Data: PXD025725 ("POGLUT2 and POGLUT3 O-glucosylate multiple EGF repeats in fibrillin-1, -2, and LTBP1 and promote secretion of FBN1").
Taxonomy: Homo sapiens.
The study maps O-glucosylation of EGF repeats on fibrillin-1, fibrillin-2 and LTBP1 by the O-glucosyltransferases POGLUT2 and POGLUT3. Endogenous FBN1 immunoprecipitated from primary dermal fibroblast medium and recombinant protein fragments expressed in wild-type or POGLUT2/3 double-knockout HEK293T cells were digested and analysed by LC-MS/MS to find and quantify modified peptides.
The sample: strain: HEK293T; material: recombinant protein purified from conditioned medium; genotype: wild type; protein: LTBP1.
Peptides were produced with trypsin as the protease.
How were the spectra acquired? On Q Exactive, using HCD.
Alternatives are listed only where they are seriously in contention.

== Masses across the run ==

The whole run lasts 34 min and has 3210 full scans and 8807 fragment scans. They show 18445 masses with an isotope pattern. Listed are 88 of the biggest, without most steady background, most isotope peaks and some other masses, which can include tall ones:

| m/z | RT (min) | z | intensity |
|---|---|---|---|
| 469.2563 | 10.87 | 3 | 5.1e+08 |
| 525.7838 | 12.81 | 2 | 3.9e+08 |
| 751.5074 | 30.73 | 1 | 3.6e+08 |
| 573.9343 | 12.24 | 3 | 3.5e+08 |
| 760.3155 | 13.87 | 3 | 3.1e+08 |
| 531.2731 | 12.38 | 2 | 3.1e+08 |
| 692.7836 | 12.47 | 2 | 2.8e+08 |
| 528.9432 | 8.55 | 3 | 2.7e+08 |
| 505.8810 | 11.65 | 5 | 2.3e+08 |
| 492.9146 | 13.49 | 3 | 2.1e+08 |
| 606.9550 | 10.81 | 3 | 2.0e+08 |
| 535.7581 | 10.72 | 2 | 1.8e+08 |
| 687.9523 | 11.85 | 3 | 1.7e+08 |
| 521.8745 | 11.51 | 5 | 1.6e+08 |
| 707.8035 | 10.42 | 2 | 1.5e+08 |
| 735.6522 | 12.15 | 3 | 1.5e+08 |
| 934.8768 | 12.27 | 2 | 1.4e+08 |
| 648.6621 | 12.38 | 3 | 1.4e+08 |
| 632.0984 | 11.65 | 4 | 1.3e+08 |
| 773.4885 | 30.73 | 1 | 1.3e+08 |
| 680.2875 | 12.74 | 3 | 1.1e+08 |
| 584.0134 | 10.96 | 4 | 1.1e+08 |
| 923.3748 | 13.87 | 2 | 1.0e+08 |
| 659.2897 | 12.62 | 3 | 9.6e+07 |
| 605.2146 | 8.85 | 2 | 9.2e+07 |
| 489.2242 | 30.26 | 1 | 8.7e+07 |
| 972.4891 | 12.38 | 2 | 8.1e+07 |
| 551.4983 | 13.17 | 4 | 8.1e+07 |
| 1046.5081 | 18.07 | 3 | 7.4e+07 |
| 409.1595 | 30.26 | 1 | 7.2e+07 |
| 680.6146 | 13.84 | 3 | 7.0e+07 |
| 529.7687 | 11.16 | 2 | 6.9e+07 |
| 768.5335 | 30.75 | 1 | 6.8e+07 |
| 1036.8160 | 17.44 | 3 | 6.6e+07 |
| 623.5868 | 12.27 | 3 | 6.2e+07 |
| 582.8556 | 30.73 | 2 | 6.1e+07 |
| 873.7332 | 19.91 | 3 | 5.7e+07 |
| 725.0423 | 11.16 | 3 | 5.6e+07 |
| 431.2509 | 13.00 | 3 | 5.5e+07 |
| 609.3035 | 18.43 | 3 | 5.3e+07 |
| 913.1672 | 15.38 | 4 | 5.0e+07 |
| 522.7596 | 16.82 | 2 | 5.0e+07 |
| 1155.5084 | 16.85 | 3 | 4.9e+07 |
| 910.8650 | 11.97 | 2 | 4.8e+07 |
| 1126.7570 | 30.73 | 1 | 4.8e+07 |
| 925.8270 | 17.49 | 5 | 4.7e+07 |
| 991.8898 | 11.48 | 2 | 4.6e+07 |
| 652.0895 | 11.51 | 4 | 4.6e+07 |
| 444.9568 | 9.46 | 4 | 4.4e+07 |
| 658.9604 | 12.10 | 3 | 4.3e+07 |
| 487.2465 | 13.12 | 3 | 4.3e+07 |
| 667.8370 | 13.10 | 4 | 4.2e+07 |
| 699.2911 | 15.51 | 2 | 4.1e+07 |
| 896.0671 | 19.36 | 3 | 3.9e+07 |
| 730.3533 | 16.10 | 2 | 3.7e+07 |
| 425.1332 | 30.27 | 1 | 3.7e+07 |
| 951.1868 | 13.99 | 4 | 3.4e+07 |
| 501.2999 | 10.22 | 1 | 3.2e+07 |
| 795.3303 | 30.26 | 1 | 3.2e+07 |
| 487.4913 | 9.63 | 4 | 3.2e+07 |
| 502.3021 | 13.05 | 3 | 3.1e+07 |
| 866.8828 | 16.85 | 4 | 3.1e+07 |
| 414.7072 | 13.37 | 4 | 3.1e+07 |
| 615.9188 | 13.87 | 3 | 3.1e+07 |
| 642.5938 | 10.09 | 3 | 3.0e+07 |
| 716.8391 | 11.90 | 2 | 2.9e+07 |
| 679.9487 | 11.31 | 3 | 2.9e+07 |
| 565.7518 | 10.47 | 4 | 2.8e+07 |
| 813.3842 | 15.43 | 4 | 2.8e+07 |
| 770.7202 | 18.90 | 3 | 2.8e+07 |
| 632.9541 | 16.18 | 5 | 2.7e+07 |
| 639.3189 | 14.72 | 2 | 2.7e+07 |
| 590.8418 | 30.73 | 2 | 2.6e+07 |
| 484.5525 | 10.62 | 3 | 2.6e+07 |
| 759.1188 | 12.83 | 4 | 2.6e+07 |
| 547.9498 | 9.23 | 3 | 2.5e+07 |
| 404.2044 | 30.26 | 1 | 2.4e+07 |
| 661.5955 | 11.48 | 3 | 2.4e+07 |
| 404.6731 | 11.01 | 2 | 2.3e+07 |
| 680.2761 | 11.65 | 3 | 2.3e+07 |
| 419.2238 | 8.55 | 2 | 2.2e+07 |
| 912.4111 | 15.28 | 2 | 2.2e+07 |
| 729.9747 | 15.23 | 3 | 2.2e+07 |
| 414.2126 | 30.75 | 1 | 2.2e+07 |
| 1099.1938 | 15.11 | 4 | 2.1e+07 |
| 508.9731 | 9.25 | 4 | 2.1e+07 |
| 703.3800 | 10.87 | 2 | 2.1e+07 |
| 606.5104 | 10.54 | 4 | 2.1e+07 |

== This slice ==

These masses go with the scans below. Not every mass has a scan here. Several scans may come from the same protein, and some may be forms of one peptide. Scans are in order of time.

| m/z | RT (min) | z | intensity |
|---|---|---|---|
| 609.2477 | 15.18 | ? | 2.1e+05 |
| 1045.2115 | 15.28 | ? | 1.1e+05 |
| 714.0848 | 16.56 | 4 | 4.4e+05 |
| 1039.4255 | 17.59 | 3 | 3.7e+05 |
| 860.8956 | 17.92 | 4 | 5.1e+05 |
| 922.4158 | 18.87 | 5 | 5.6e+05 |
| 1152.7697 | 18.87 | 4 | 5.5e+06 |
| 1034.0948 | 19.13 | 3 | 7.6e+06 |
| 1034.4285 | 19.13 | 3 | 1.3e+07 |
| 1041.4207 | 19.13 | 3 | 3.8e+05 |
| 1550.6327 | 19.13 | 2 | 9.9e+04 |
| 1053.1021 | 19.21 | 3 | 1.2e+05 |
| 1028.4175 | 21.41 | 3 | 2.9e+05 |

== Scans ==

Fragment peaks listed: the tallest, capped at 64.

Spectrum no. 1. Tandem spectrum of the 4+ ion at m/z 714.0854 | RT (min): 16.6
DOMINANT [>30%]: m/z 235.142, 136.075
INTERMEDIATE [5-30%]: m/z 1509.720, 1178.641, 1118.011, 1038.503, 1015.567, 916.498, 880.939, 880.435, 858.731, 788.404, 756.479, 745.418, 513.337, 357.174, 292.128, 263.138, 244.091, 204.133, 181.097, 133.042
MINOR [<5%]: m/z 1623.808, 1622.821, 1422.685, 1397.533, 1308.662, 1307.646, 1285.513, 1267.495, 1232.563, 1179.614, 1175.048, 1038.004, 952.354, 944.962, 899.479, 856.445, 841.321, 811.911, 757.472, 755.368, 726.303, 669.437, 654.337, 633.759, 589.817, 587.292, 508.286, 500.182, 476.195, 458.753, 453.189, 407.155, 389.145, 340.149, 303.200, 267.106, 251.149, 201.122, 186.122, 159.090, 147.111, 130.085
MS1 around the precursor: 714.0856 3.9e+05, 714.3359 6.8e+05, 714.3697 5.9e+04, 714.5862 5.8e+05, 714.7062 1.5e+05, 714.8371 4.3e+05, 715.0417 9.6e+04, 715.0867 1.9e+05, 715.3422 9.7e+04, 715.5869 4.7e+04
Best candidate: VYQDLC(+57.02)WEHLSDEYVC(+57.02)SRPLVGK
P(correct): 0.99
Competing matches: none close
Source protein: Latent-transforming growth factor beta-binding protein 1 (LTBP1, Q14766)
Assigned peaks: imm. Y (136.075); a2 (235.142); y8 (916.498); y2 (204.133); y9 (1015.567); y13 (1509.720); b2 (263.138); y15++ isotope (880.939); internal-QD (244.091); y10 (1178.641); internal-YQ (292.128); y15++ (880.435); y5 (513.337); imm. C(cam) (133.042); internal-QDL (357.174); y18++ (1118.011); y1-NH3 (130.085); y1 (147.111); y3 (303.200); internal-HL (251.149); internal-YQD (407.155); internal-LS (201.122); y13++ (755.368); internal-WEH (453.189); y8-NH3 (899.479); y14++ (811.911); y8++ (458.753); y6 (669.437); y2-H2O (186.122); y16++ (944.962); y10++ (589.817); y9++ (508.286); y11++ (654.337); imm. W (159.090); internal-DLC(+57.02) (389.145); y12 (1422.685); y17++ (1038.004); y14 (1622.821); y15+++ (587.292); internal-EH (267.106)

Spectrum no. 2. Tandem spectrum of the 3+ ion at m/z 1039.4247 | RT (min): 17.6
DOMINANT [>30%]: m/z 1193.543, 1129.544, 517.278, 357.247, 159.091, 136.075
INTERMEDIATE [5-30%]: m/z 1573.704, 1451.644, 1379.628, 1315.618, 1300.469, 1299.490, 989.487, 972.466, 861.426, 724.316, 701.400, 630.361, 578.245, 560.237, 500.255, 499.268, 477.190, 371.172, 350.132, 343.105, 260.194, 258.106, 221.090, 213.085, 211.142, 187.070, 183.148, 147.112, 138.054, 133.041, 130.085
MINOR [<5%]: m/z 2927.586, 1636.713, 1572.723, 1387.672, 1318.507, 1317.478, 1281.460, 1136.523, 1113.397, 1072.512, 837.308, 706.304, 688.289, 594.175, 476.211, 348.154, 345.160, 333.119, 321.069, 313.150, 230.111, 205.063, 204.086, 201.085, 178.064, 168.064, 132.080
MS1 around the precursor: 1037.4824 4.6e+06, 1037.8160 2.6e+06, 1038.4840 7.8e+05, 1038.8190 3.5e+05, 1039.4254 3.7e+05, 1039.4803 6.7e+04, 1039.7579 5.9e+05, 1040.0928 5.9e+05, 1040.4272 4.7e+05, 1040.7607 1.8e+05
Best candidate: QTTYTEC(+57.02)C(+57.02)C(+57.02)LYGEAWGM(+15.99)QC(+57.02)ALC(+57.02)PLK
P(correct): 0.99
Competing matches: none close
Source protein: Latent-transforming growth factor beta-binding protein 1 (LTBP1, Q14766)
Assigned peaks: y3 (357.247); imm. Y (136.075); imm. W (159.091); y4 (517.278); y10-CH4SO (1129.544); y10 (1193.543); y1 (147.112); y7 (861.426); y11-CH4SO (1315.618); y6 (701.400); y4-NH3 (500.255); y5 (630.361); internal-PL-CO (183.148); y4-H2O (499.268); imm. C(cam) (133.041); y8 (989.487); internal-LC(+57.02)P (371.172); y1-NH3 (130.085); internal-GE (187.070); b10-H2O (1299.490); internal-YG (221.090); y8-NH3 (972.466); y2 (260.194); internal-PL (211.142); b5-NH3 (578.245); internal-GEA (258.106); internal-YGE (350.132); b2-NH3 (213.085); b6 (724.316); y11 (1379.628); b4-NH3 (477.190); b10-NH3 (1300.469); y14-CH4SO (1572.723); internal-C(+57.02)C(+57.02) (321.069); b2 (230.111); b6-H2O (706.304); b4-H2O (476.211); internal-GM(+15.99)Q (333.119); internal-C(+57.02)AL (345.160); y14 (1636.713); internal-EA (201.085); y9 (1136.523); b3-H2O (313.150); internal-GM(+15.99) (205.063); b10 (1317.478)

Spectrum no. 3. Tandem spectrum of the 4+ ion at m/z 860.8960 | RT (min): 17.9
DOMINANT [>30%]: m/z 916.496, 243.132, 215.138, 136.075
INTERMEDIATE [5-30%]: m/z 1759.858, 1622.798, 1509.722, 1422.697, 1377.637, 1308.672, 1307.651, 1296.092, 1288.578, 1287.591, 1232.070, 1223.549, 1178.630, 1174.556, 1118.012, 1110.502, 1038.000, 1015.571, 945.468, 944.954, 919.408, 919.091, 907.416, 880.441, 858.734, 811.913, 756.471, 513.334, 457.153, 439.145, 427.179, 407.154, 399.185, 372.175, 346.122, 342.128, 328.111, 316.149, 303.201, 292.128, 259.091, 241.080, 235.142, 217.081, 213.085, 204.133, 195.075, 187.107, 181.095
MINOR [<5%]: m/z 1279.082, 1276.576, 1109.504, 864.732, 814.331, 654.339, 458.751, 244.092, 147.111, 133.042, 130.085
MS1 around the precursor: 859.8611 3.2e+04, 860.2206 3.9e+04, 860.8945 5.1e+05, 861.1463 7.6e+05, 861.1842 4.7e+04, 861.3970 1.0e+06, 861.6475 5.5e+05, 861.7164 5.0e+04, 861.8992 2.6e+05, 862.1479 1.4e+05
Compared with scan 1, the neutral mass is about 587.24 Da heavier. Shared peaks include scan 1's y12, y13, y14, y14++, y15++, y16++, y17++ and y18++.
Best candidate: IEETDVYQDLC(+57.02)WEHLSDEYVC(+57.02)SRPLVGK
P(correct): 0.99
Competing matches: none close
Source protein: Latent-transforming growth factor beta-binding protein 1 (LTBP1, Q14766)
Assigned peaks: a2 (215.138); b2 (243.132); imm. Y (136.075); y8 (916.496); y20++ (1232.070); y13 (1509.722); internal-YQD (407.154); y21-NH3++ (1287.591); y9 (1015.571); y2 (204.133); y19++ (1174.556); y11 (1307.651); internal-ETD-H2O (328.111); y22++ (1377.637); y7 (756.471); y10 (1178.630); y2-NH3 (187.107); y18++ (1118.012); y15++ (880.441); internal-TD (217.081); y5 (513.334); internal-TDV (316.149); internal-YQ (292.128); y17++ (1038.000); y14 (1622.798); y20-NH3++ (1223.549); internal-ETD (346.122); internal-EE (259.091); y15 (1759.858); internal-EE-H2O (241.080); b3 (372.175); y12 (1422.697); y21++ (1296.092); y16++ (944.954); y14++ (811.913); y3 (303.201); y1 (147.111); y18-NH3++ (1109.504); y11++ (654.339); y8++ (458.751); y1-NH3 (130.085); internal-QD (244.092); imm. C(cam) (133.042)

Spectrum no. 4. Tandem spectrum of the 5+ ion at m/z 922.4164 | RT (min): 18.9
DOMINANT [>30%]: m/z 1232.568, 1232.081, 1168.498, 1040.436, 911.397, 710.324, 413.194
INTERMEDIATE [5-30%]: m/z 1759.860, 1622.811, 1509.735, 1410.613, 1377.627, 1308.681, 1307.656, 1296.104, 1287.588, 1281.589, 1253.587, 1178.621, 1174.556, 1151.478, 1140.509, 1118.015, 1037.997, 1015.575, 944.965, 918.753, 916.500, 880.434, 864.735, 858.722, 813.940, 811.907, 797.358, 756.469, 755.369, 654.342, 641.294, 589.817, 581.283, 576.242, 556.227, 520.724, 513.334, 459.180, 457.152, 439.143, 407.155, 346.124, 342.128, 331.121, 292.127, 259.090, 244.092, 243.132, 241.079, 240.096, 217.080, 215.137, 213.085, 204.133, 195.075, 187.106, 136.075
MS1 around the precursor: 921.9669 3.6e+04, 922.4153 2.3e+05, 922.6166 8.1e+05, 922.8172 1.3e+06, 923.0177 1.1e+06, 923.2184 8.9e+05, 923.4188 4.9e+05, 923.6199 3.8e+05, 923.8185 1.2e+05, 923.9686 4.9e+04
Relative to scan 3, this peptide measures about 1167.49 Da heavier. Shared peaks include scan 3's y15++, y16++, y17++, y18++, y19++, y20++, y21++ and y22++. Shifted by that mass: that scan's b2 to 1410.613 (b12 here).
Best candidate: C(+39.99)IRPAESNEQIEETDVYQDLC(+57.02)WEHLSDEYVC(+57.02)SRPLVGK
P(correct): 0.70
Competing matches: none close
Source protein: Latent-transforming growth factor beta-binding protein 1 (LTBP1, Q14766), if the peptide is right
Assigned peaks: b10 (1168.498); b6 (710.324); b8 (911.397); b9 (1040.436); b3 (413.194); y20++ (1232.081); imm. Y (136.075); b11 (1281.589); y22++ (1377.627); y8 (916.500); b5 (581.283); y19++ (1174.556); b7 (797.358); y22+++ (918.753); y18++ (1118.015); y13 (1509.735); b9++ (520.724); y21-NH3++ (1287.588); y15++ (880.434); internal-EE-H2O (241.079); y9 (1015.575); internal-YQD (407.155); internal-IE (243.132); y2 (204.133); internal-EE (259.090); y17++ (1037.997); internal-ESN (331.121); y5 (513.334); y21++ (1296.104); y14 (1622.811); a11 (1253.587); internal-NE (244.092); y11 (1307.656); b11++ (641.294); internal-ES (217.080); y10 (1178.621); y11++ (654.342); y13++ (755.369); internal-YQ (292.127); b12 (1410.613); y2-NH3 (187.106); y16++ (944.965); b10-NH3 (1151.478); y7 (756.469); y14++ (811.907); a10 (1140.509); b10-NH3++ (576.242); internal-IE-CO (215.137); internal-SNEQ (459.180); internal-ETD (346.124); y15 (1759.860); y10++ (589.817)

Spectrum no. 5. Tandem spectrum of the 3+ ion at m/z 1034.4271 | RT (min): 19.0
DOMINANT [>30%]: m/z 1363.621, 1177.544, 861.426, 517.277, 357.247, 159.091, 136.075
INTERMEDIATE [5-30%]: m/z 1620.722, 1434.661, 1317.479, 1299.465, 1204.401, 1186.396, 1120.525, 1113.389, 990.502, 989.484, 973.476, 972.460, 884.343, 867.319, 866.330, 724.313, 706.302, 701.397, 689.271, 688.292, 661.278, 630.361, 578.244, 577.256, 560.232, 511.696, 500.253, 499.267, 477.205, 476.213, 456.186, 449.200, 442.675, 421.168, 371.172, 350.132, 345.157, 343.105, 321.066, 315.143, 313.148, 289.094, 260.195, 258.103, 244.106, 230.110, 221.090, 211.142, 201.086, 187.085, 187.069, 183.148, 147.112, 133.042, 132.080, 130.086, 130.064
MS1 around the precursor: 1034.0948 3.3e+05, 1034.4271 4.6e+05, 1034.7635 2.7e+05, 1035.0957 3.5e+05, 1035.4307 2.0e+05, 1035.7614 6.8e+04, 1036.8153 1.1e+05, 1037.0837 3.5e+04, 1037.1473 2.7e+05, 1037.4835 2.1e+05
Best candidate: QTTYTEC(+57.02)C(+57.02)C(+57.02)LYGEAWGMQC(+57.02)ALC(+57.02)PLK with an M+1 precursor
P(correct): 0.99
Competing matches: none close
Source protein: Latent-transforming growth factor beta-binding protein 1 (LTBP1, Q14766)
Assigned peaks: y3 (357.247); y10 (1177.544); imm. W (159.091); y4 (517.277); imm. Y (136.075); y7 (861.426); y11 (1363.621); y1 (147.112); internal-LC(+57.02)P (371.172); y6 (701.397); y8 (989.484); y5 (630.361); y9 (1120.525); y4-H2O (499.267); y8-NH3 (972.460); internal-PL-CO (183.148); y12 (1434.661); y1-NH3 (130.086); y4-NH3 (500.253); b10 (1317.479); internal-YGE (350.132); imm. C(cam) (133.042); internal-PL (211.142); y2 (260.195); y14 (1620.722); b10-H2O (1299.465); internal-GE (187.069); b6-H2O (706.302); b6 (724.313); internal-YG (221.090); b2 (230.110); b5-NH3 (578.244); internal-C(+57.02)AL (345.157); b9 (1204.401); b5-H2O (577.256); b3-H2O (313.148); internal-C(+57.02)C(+57.02) (321.066); internal-EA (201.086); b4-H2O (476.213); b7-H2O (866.330); internal-WG (244.106); internal-AWG (315.143); b7 (884.343); internal-YGEA (421.168); b7-NH3 (867.319); internal-QC(+57.02) (289.094); b9-H2O (1186.396)

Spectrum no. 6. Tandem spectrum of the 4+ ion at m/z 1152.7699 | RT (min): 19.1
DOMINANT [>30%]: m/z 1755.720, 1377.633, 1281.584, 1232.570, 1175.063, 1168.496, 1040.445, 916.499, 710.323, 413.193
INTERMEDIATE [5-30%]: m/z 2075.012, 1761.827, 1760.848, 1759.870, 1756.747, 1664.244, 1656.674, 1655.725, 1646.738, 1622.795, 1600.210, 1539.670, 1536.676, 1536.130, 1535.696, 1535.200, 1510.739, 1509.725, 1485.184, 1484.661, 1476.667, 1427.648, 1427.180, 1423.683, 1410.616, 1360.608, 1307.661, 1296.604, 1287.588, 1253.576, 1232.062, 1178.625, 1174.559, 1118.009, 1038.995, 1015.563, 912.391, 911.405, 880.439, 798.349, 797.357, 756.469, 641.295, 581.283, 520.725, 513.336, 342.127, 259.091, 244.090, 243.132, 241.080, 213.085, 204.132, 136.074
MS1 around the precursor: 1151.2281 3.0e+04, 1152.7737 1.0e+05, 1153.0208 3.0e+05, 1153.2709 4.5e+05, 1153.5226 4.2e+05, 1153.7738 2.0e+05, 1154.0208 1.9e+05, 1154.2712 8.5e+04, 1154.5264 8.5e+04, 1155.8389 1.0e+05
Relative to scan 3, this peptide measures about 1167.50 Da heavier. The peaks in common include that scan's y13, y14, y15, y15++, y18++, y19++, y20++ and y22++. Shifted by that mass: that scan's b2 to 1410.616 (b12 here), b3 to 1539.670 (b13 here).
Best candidate: C(+39.99)IRPAESNEQIEETDVYQDLC(+57.02)WEHLSDEYVC(+57.02)SRPLVGK
P(correct): 0.70
Competing matches: none close
Source protein: Latent-transforming growth factor beta-binding protein 1 (LTBP1, Q14766), if the peptide is right
Assigned peaks: b10 (1168.496); b6 (710.323); b11 (1281.584); b9 (1040.445); y20++ isotope (1232.570); b3 (413.193); y19++ isotope (1175.063); y22++ (1377.633); y8 (916.499); b15 (1755.720); y25++ isotope (1535.696); b8 (911.405); y13 isotope (1510.739); b12 (1410.616); y13 (1509.725); y11 (1307.661); b9++ (520.725); b11++ (641.295); b5 (581.283); b7 (797.357); y20++ (1232.062); y21-NH3++ (1287.588); y15 (1759.870); y19++ (1174.559); y10 (1178.625); y14 (1622.795); imm. Y (136.074); y18++ (1118.009); internal-EE-H2O (241.080); y27-NH3++ (1655.725); b13 (1539.670); y27++ (1664.244); y7 (756.469); y25++ (1535.200); y5 (513.336); internal-EE (259.091); y9 (1015.563); y15++ (880.439); y23++ (1427.180); internal-IE (243.132); internal-NE (244.090); y2 (204.132); y24++ (1484.661); y17 (2075.012)

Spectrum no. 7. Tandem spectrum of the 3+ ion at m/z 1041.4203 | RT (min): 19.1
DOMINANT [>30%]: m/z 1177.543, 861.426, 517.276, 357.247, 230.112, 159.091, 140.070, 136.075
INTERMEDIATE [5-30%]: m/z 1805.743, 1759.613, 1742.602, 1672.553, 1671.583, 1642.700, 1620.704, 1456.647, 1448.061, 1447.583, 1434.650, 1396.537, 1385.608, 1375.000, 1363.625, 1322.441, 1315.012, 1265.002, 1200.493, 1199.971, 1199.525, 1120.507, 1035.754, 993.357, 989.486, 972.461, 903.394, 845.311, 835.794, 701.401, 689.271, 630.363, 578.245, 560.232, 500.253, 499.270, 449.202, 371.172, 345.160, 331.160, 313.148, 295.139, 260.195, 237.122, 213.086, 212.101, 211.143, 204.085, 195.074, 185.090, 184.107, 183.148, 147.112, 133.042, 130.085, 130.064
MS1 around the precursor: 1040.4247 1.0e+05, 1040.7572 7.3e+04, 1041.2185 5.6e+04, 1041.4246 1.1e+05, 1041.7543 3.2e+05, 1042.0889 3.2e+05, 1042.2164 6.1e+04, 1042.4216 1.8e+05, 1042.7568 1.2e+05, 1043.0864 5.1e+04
Relative to scan 2, this peptide measures about 5.99 Da heavier. Shared peaks include that scan's y1, y2, y3, y4, y5, y6, y7 and y8. Moved by the same mass: that scan's y14 to 1642.700.
Best candidate: QTTYTEC(+57.02)C(+57.02)C(+57.02)LYGEAWGMQC(+57.02)ALC(+57.02)PLK plus a sodium ion in place of a proton (+21.982 Da), site not determined
P(correct): 0.90
Competing matches: none close
Source protein: Latent-transforming growth factor beta-binding protein 1 (LTBP1, Q14766)
Assigned peaks: y3 (357.247); y10 (1177.543); imm. Y (136.075); y4 (517.276); imm. W (159.091); y7 (861.426); b2 (230.112); y1 (147.112); y11 (1363.625); b2-H2O (212.101); y6 (701.401); y5 (630.363); internal-PL-CO (183.148); y9 (1120.507); b2-NH3 (213.086); y8-NH3 (972.461); y19++ (1199.971); b13-NH3 (1671.583); b14-NH3 (1742.602); y21++ (1315.012); y1-NH3 (130.085); y15++ (903.394); internal-PL (211.143); y8 (989.486); y14 (1642.700); y22++ (1396.537); internal-LC(+57.02)P (371.172); imm. C(cam) (133.042); b5-NH3 (578.245); y4-NH3 (500.253); b14 (1759.613); y15 (1805.743); y4-H2O (499.270); b3-H2O (313.148); p-NH3+++ (1035.754); y2 (260.195); b3 (331.160); y12 (1434.650)

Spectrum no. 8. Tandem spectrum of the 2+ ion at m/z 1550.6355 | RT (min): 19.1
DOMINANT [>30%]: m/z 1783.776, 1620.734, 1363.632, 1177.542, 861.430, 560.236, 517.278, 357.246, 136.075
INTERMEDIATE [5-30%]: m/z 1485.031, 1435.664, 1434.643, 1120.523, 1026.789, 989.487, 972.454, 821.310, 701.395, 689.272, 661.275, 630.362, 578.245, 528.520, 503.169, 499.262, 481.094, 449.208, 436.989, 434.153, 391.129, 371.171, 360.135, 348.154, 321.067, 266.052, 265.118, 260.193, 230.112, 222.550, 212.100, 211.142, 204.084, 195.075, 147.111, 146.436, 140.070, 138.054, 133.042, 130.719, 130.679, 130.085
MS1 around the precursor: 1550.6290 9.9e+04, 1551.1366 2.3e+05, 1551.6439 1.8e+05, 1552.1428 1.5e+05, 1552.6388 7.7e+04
Against scan 2, this peptide measures about 16.00 Da lighter. Shared peaks include scan 2's y1, y2, y3, y4, y5, y6, y7 and y8. Moved by the same mass: that scan's y9 to 1120.523, y10 to 1177.542, y11 to 1363.632, y14 to 1620.734.
Best candidate: QTTYTEC(+57.02)C(+57.02)C(+57.02)LYGEAWGMQC(+57.02)ALC(+57.02)PLK
P(correct): 0.99
Competing matches: none close
Source protein: Latent-transforming growth factor beta-binding protein 1 (LTBP1, Q14766)
Assigned peaks: y14 (1620.734); y10 (1177.542); y4 (517.278); y3 (357.246); y15 (1783.776); y11 (1363.632); y7 (861.430); imm. Y (136.075); y9 (1120.523); y12 (1434.643); b5-NH3 (578.245); y8 (989.487); y5 (630.362); internal-C(+57.02)C(+57.02) (321.067); y6 (701.395); internal-LC(+57.02)P (371.171); y1 (147.111); b2 (230.112); b2-H2O (212.100); y8-NH3 (972.454); y2 (260.193); y1-NH3 (130.085); internal-TY (265.118); internal-C(+57.02)C(+57.02)C(+57.02) (481.094); internal-PL (211.142); imm. C(cam) (133.042); y4-H2O (499.262); internal-C(+57.02)C(+57.02)L (434.153)

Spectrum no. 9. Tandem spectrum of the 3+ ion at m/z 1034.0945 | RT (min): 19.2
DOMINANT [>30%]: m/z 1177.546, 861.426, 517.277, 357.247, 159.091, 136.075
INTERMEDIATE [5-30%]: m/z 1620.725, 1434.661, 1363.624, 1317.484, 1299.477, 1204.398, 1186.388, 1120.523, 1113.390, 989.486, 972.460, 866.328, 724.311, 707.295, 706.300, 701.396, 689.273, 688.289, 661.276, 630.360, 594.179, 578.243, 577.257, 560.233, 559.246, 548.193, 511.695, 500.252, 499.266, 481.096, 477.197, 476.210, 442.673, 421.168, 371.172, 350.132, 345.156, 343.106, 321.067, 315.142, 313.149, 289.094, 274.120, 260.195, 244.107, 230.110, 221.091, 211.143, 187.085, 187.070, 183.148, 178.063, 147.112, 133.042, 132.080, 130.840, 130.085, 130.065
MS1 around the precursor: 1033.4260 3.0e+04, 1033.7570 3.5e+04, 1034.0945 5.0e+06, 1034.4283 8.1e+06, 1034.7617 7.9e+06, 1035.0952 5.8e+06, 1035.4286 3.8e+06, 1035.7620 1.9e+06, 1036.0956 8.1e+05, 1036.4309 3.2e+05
The same neutral mass as scan 8, in a different charge state and at about the same time. Recurring here: that scan's y6, y7, y8, y9, y10, y11, y12 and y14.
Best candidate: QTTYTEC(+57.02)C(+57.02)C(+57.02)LYGEAWGMQC(+57.02)ALC(+57.02)PLK
P(correct): 0.99
Competing matches: none close
Source protein: Latent-transforming growth factor beta-binding protein 1 (LTBP1, Q14766)
Assigned peaks: y3 (357.247); y10 (1177.546); y4 (517.277); imm. W (159.091); imm. Y (136.075); y7 (861.426); y1 (147.112); y11 (1363.624); internal-LC(+57.02)P (371.172); y6 (701.396); y5 (630.360); y8 (989.486); y9 (1120.523); y4-NH3 (500.252); y4-H2O (499.266); internal-PL-CO (183.148); y8-NH3 (972.460); internal-YGE (350.132); y1-NH3 (130.085); internal-GE (187.070); y12 (1434.661); y14 (1620.725); imm. C(cam) (133.042); b10 (1317.484); b6 (724.311); y2 (260.195); internal-PL (211.143); internal-YG (221.091); b2 (230.110); b10-H2O (1299.477); b6-H2O (706.300); b9 (1204.398); internal-C(+57.02)AL (345.156); b5-NH3 (578.243); b4-NH3 (477.197); internal-C(+57.02)C(+57.02) (321.067); b4-H2O (476.210); b9-H2O (1186.388); internal-WG (244.107); b3-H2O (313.149); internal-AWG (315.142); internal-C(+57.02)C(+57.02)C(+57.02)L (594.179); internal-C(+57.02)L (274.120); b5-H2O (577.257); internal-QC(+57.02) (289.094); internal-YGEA (421.168); b7-H2O (866.328); internal-C(+57.02)C(+57.02)C(+57.02) (481.096)

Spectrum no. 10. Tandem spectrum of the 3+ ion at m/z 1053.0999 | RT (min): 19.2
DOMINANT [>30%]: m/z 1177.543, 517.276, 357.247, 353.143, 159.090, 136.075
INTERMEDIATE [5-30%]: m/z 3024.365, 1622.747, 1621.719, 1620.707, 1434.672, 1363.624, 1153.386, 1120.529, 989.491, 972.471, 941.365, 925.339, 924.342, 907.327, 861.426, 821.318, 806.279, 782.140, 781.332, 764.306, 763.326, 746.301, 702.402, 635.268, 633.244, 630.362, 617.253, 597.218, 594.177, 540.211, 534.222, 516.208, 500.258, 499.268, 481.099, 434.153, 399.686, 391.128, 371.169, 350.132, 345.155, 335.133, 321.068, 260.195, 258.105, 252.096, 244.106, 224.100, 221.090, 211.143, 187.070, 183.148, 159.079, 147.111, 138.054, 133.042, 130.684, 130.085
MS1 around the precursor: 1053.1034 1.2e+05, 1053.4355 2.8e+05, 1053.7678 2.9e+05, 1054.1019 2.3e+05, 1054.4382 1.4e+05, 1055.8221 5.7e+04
Best candidate: (+57.02)-QTTYTEC(+57.02)C(+57.02)C(+57.02)LYGEAWGMQC(+57.02)ALC(+57.02)PLK
P(correct): 0.40
Competing matches: none close
Source protein: Latent-transforming growth factor beta-binding protein 1 (LTBP1, Q14766), if the peptide is right
Assigned peaks: y3 (357.247); y10 (1177.543); y4 (517.276); imm. W (159.090); imm. Y (136.075); y1 (147.111); y11 (1363.624); y7 (861.426); y9 (1120.529); y1-NH3 (130.085); b6-H2O (763.326); y5 (630.362); imm. C(cam) (133.042); b6 (781.332); b5-NH3 (635.268); internal-YG (221.090); y14 isotope (1621.719); y8 (989.491); internal-YGE (350.132); internal-PL (211.143); y14 (1620.707); y4-H2O (499.268); y4-NH3 (500.258); b7-NH3 isotope (925.339); internal-C(+57.02)C(+57.02) (321.068); b6-NH3 (764.306); y8-NH3 (972.471); internal-GE (187.070); b7 (941.365); b4-NH3 (534.222); internal-PL-CO (183.148); y2 (260.195); y12 (1434.672); b7-NH3 (924.342); internal-GEA (258.105); internal-WG (244.106); internal-C(+57.02)AL (345.155); internal-C(+57.02)C(+57.02)L (434.153); internal-C(+57.02)C(+57.02)C(+57.02)L (594.177); internal-C(+57.02)C(+57.02)C(+57.02) (481.099); internal-TEC(+57.02) (391.128)

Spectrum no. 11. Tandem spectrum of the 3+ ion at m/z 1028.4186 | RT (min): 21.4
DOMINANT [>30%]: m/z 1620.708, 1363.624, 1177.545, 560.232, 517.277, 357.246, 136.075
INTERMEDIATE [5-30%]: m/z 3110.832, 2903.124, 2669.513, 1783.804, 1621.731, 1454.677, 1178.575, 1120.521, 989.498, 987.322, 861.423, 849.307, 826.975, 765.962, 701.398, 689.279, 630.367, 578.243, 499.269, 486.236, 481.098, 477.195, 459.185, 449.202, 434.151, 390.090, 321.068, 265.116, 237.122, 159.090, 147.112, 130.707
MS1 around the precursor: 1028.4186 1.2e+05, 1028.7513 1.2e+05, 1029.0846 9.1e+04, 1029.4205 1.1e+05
Against scan 8, the neutral mass is about 17.02 Da lighter. Shared peaks include that scan's y6, y7, y8, y9, y10, y11, y14 and y15.
Best candidate: (-17.03)-QTTYTEC(+57.02)C(+57.02)C(+57.02)LYGEAWGMQC(+57.02)ALC(+57.02)PLK
P(correct): 0.99
Competing matches: none close
Source protein: Latent-transforming growth factor beta-binding protein 1 (LTBP1, Q14766)
Assigned peaks: imm. Y (136.075); y10 (1177.545); y3 (357.246); y4 (517.277); b5-H2O (560.232); y11 (1363.624); y14 (1620.708); y7 (861.423); imm. W (159.090); b5 (578.243); b4 (477.195); b6-H2O (689.279); y4-H2O (499.269); y1 (147.112); y6 (701.398); a4 (449.202); y8 (989.498); internal-C(+57.02)C(+57.02)L (434.151); b7-H2O (849.307); b4-H2O (459.185); y15 (1783.804); y9 (1120.521); y5 (630.367); internal-C(+57.02)C(+57.02)C(+57.02) (481.098); internal-TY (265.116); internal-TY-CO (237.122); internal-C(+57.02)C(+57.02) (321.068)

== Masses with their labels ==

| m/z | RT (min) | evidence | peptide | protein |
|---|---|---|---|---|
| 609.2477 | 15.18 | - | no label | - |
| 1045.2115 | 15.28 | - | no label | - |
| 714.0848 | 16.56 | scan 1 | VYQDLC(+57.02)WEHLSDEYVC(+57.02)SRPLVGK | LTBP1 |
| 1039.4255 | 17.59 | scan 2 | QTTYTEC(+57.02)C(+57.02)C(+57.02)LYGEAWGM(+15.99)QC(+57.02)ALC(+57.02)PLK | LTBP1 |
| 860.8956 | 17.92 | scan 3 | IEETDVYQDLC(+57.02)WEHLSDEYVC(+57.02)SRPLVGK | LTBP1 |
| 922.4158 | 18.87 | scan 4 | C(+39.99)IRPAESNEQIEETDVYQDLC(+57.02)WEHLSDEYVC(+57.02)SRPLVGK (uncertain) | LTBP1, if the peptide is right |
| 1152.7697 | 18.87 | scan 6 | C(+39.99)IRPAESNEQIEETDVYQDLC(+57.02)WEHLSDEYVC(+57.02)SRPLVGK (uncertain) | LTBP1, if the peptide is right |
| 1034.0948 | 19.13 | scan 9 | QTTYTEC(+57.02)C(+57.02)C(+57.02)LYGEAWGMQC(+57.02)ALC(+57.02)PLK | LTBP1 |
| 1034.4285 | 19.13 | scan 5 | QTTYTEC(+57.02)C(+57.02)C(+57.02)LYGEAWGMQC(+57.02)ALC(+57.02)PLK with an M+1 precursor | LTBP1 |
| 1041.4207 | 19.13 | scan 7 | QTTYTEC(+57.02)C(+57.02)C(+57.02)LYGEAWGMQC(+57.02)ALC(+57.02)PLK with a sodium ion in place of a proton (+21.982 Da); the site is not settled | LTBP1 |
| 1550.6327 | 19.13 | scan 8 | QTTYTEC(+57.02)C(+57.02)C(+57.02)LYGEAWGMQC(+57.02)ALC(+57.02)PLK | LTBP1 |
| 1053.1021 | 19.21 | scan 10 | (+57.02)-QTTYTEC(+57.02)C(+57.02)C(+57.02)LYGEAWGMQC(+57.02)ALC(+57.02)PLK (only a guess) | LTBP1, if the peptide is right |
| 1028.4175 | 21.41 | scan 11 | (-17.03)-QTTYTEC(+57.02)C(+57.02)C(+57.02)LYGEAWGMQC(+57.02)ALC(+57.02)PLK | LTBP1 |

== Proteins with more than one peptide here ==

- Scans 1, 2, 3, 5, 7, 8, 9 and 11: 3 peptides of Latent-transforming growth factor beta-binding protein 1 (LTBP1, Q14766). These scans cover residues 1516-1568 of its 1721 residues. Scans 4, 6 and 10 may belong here too.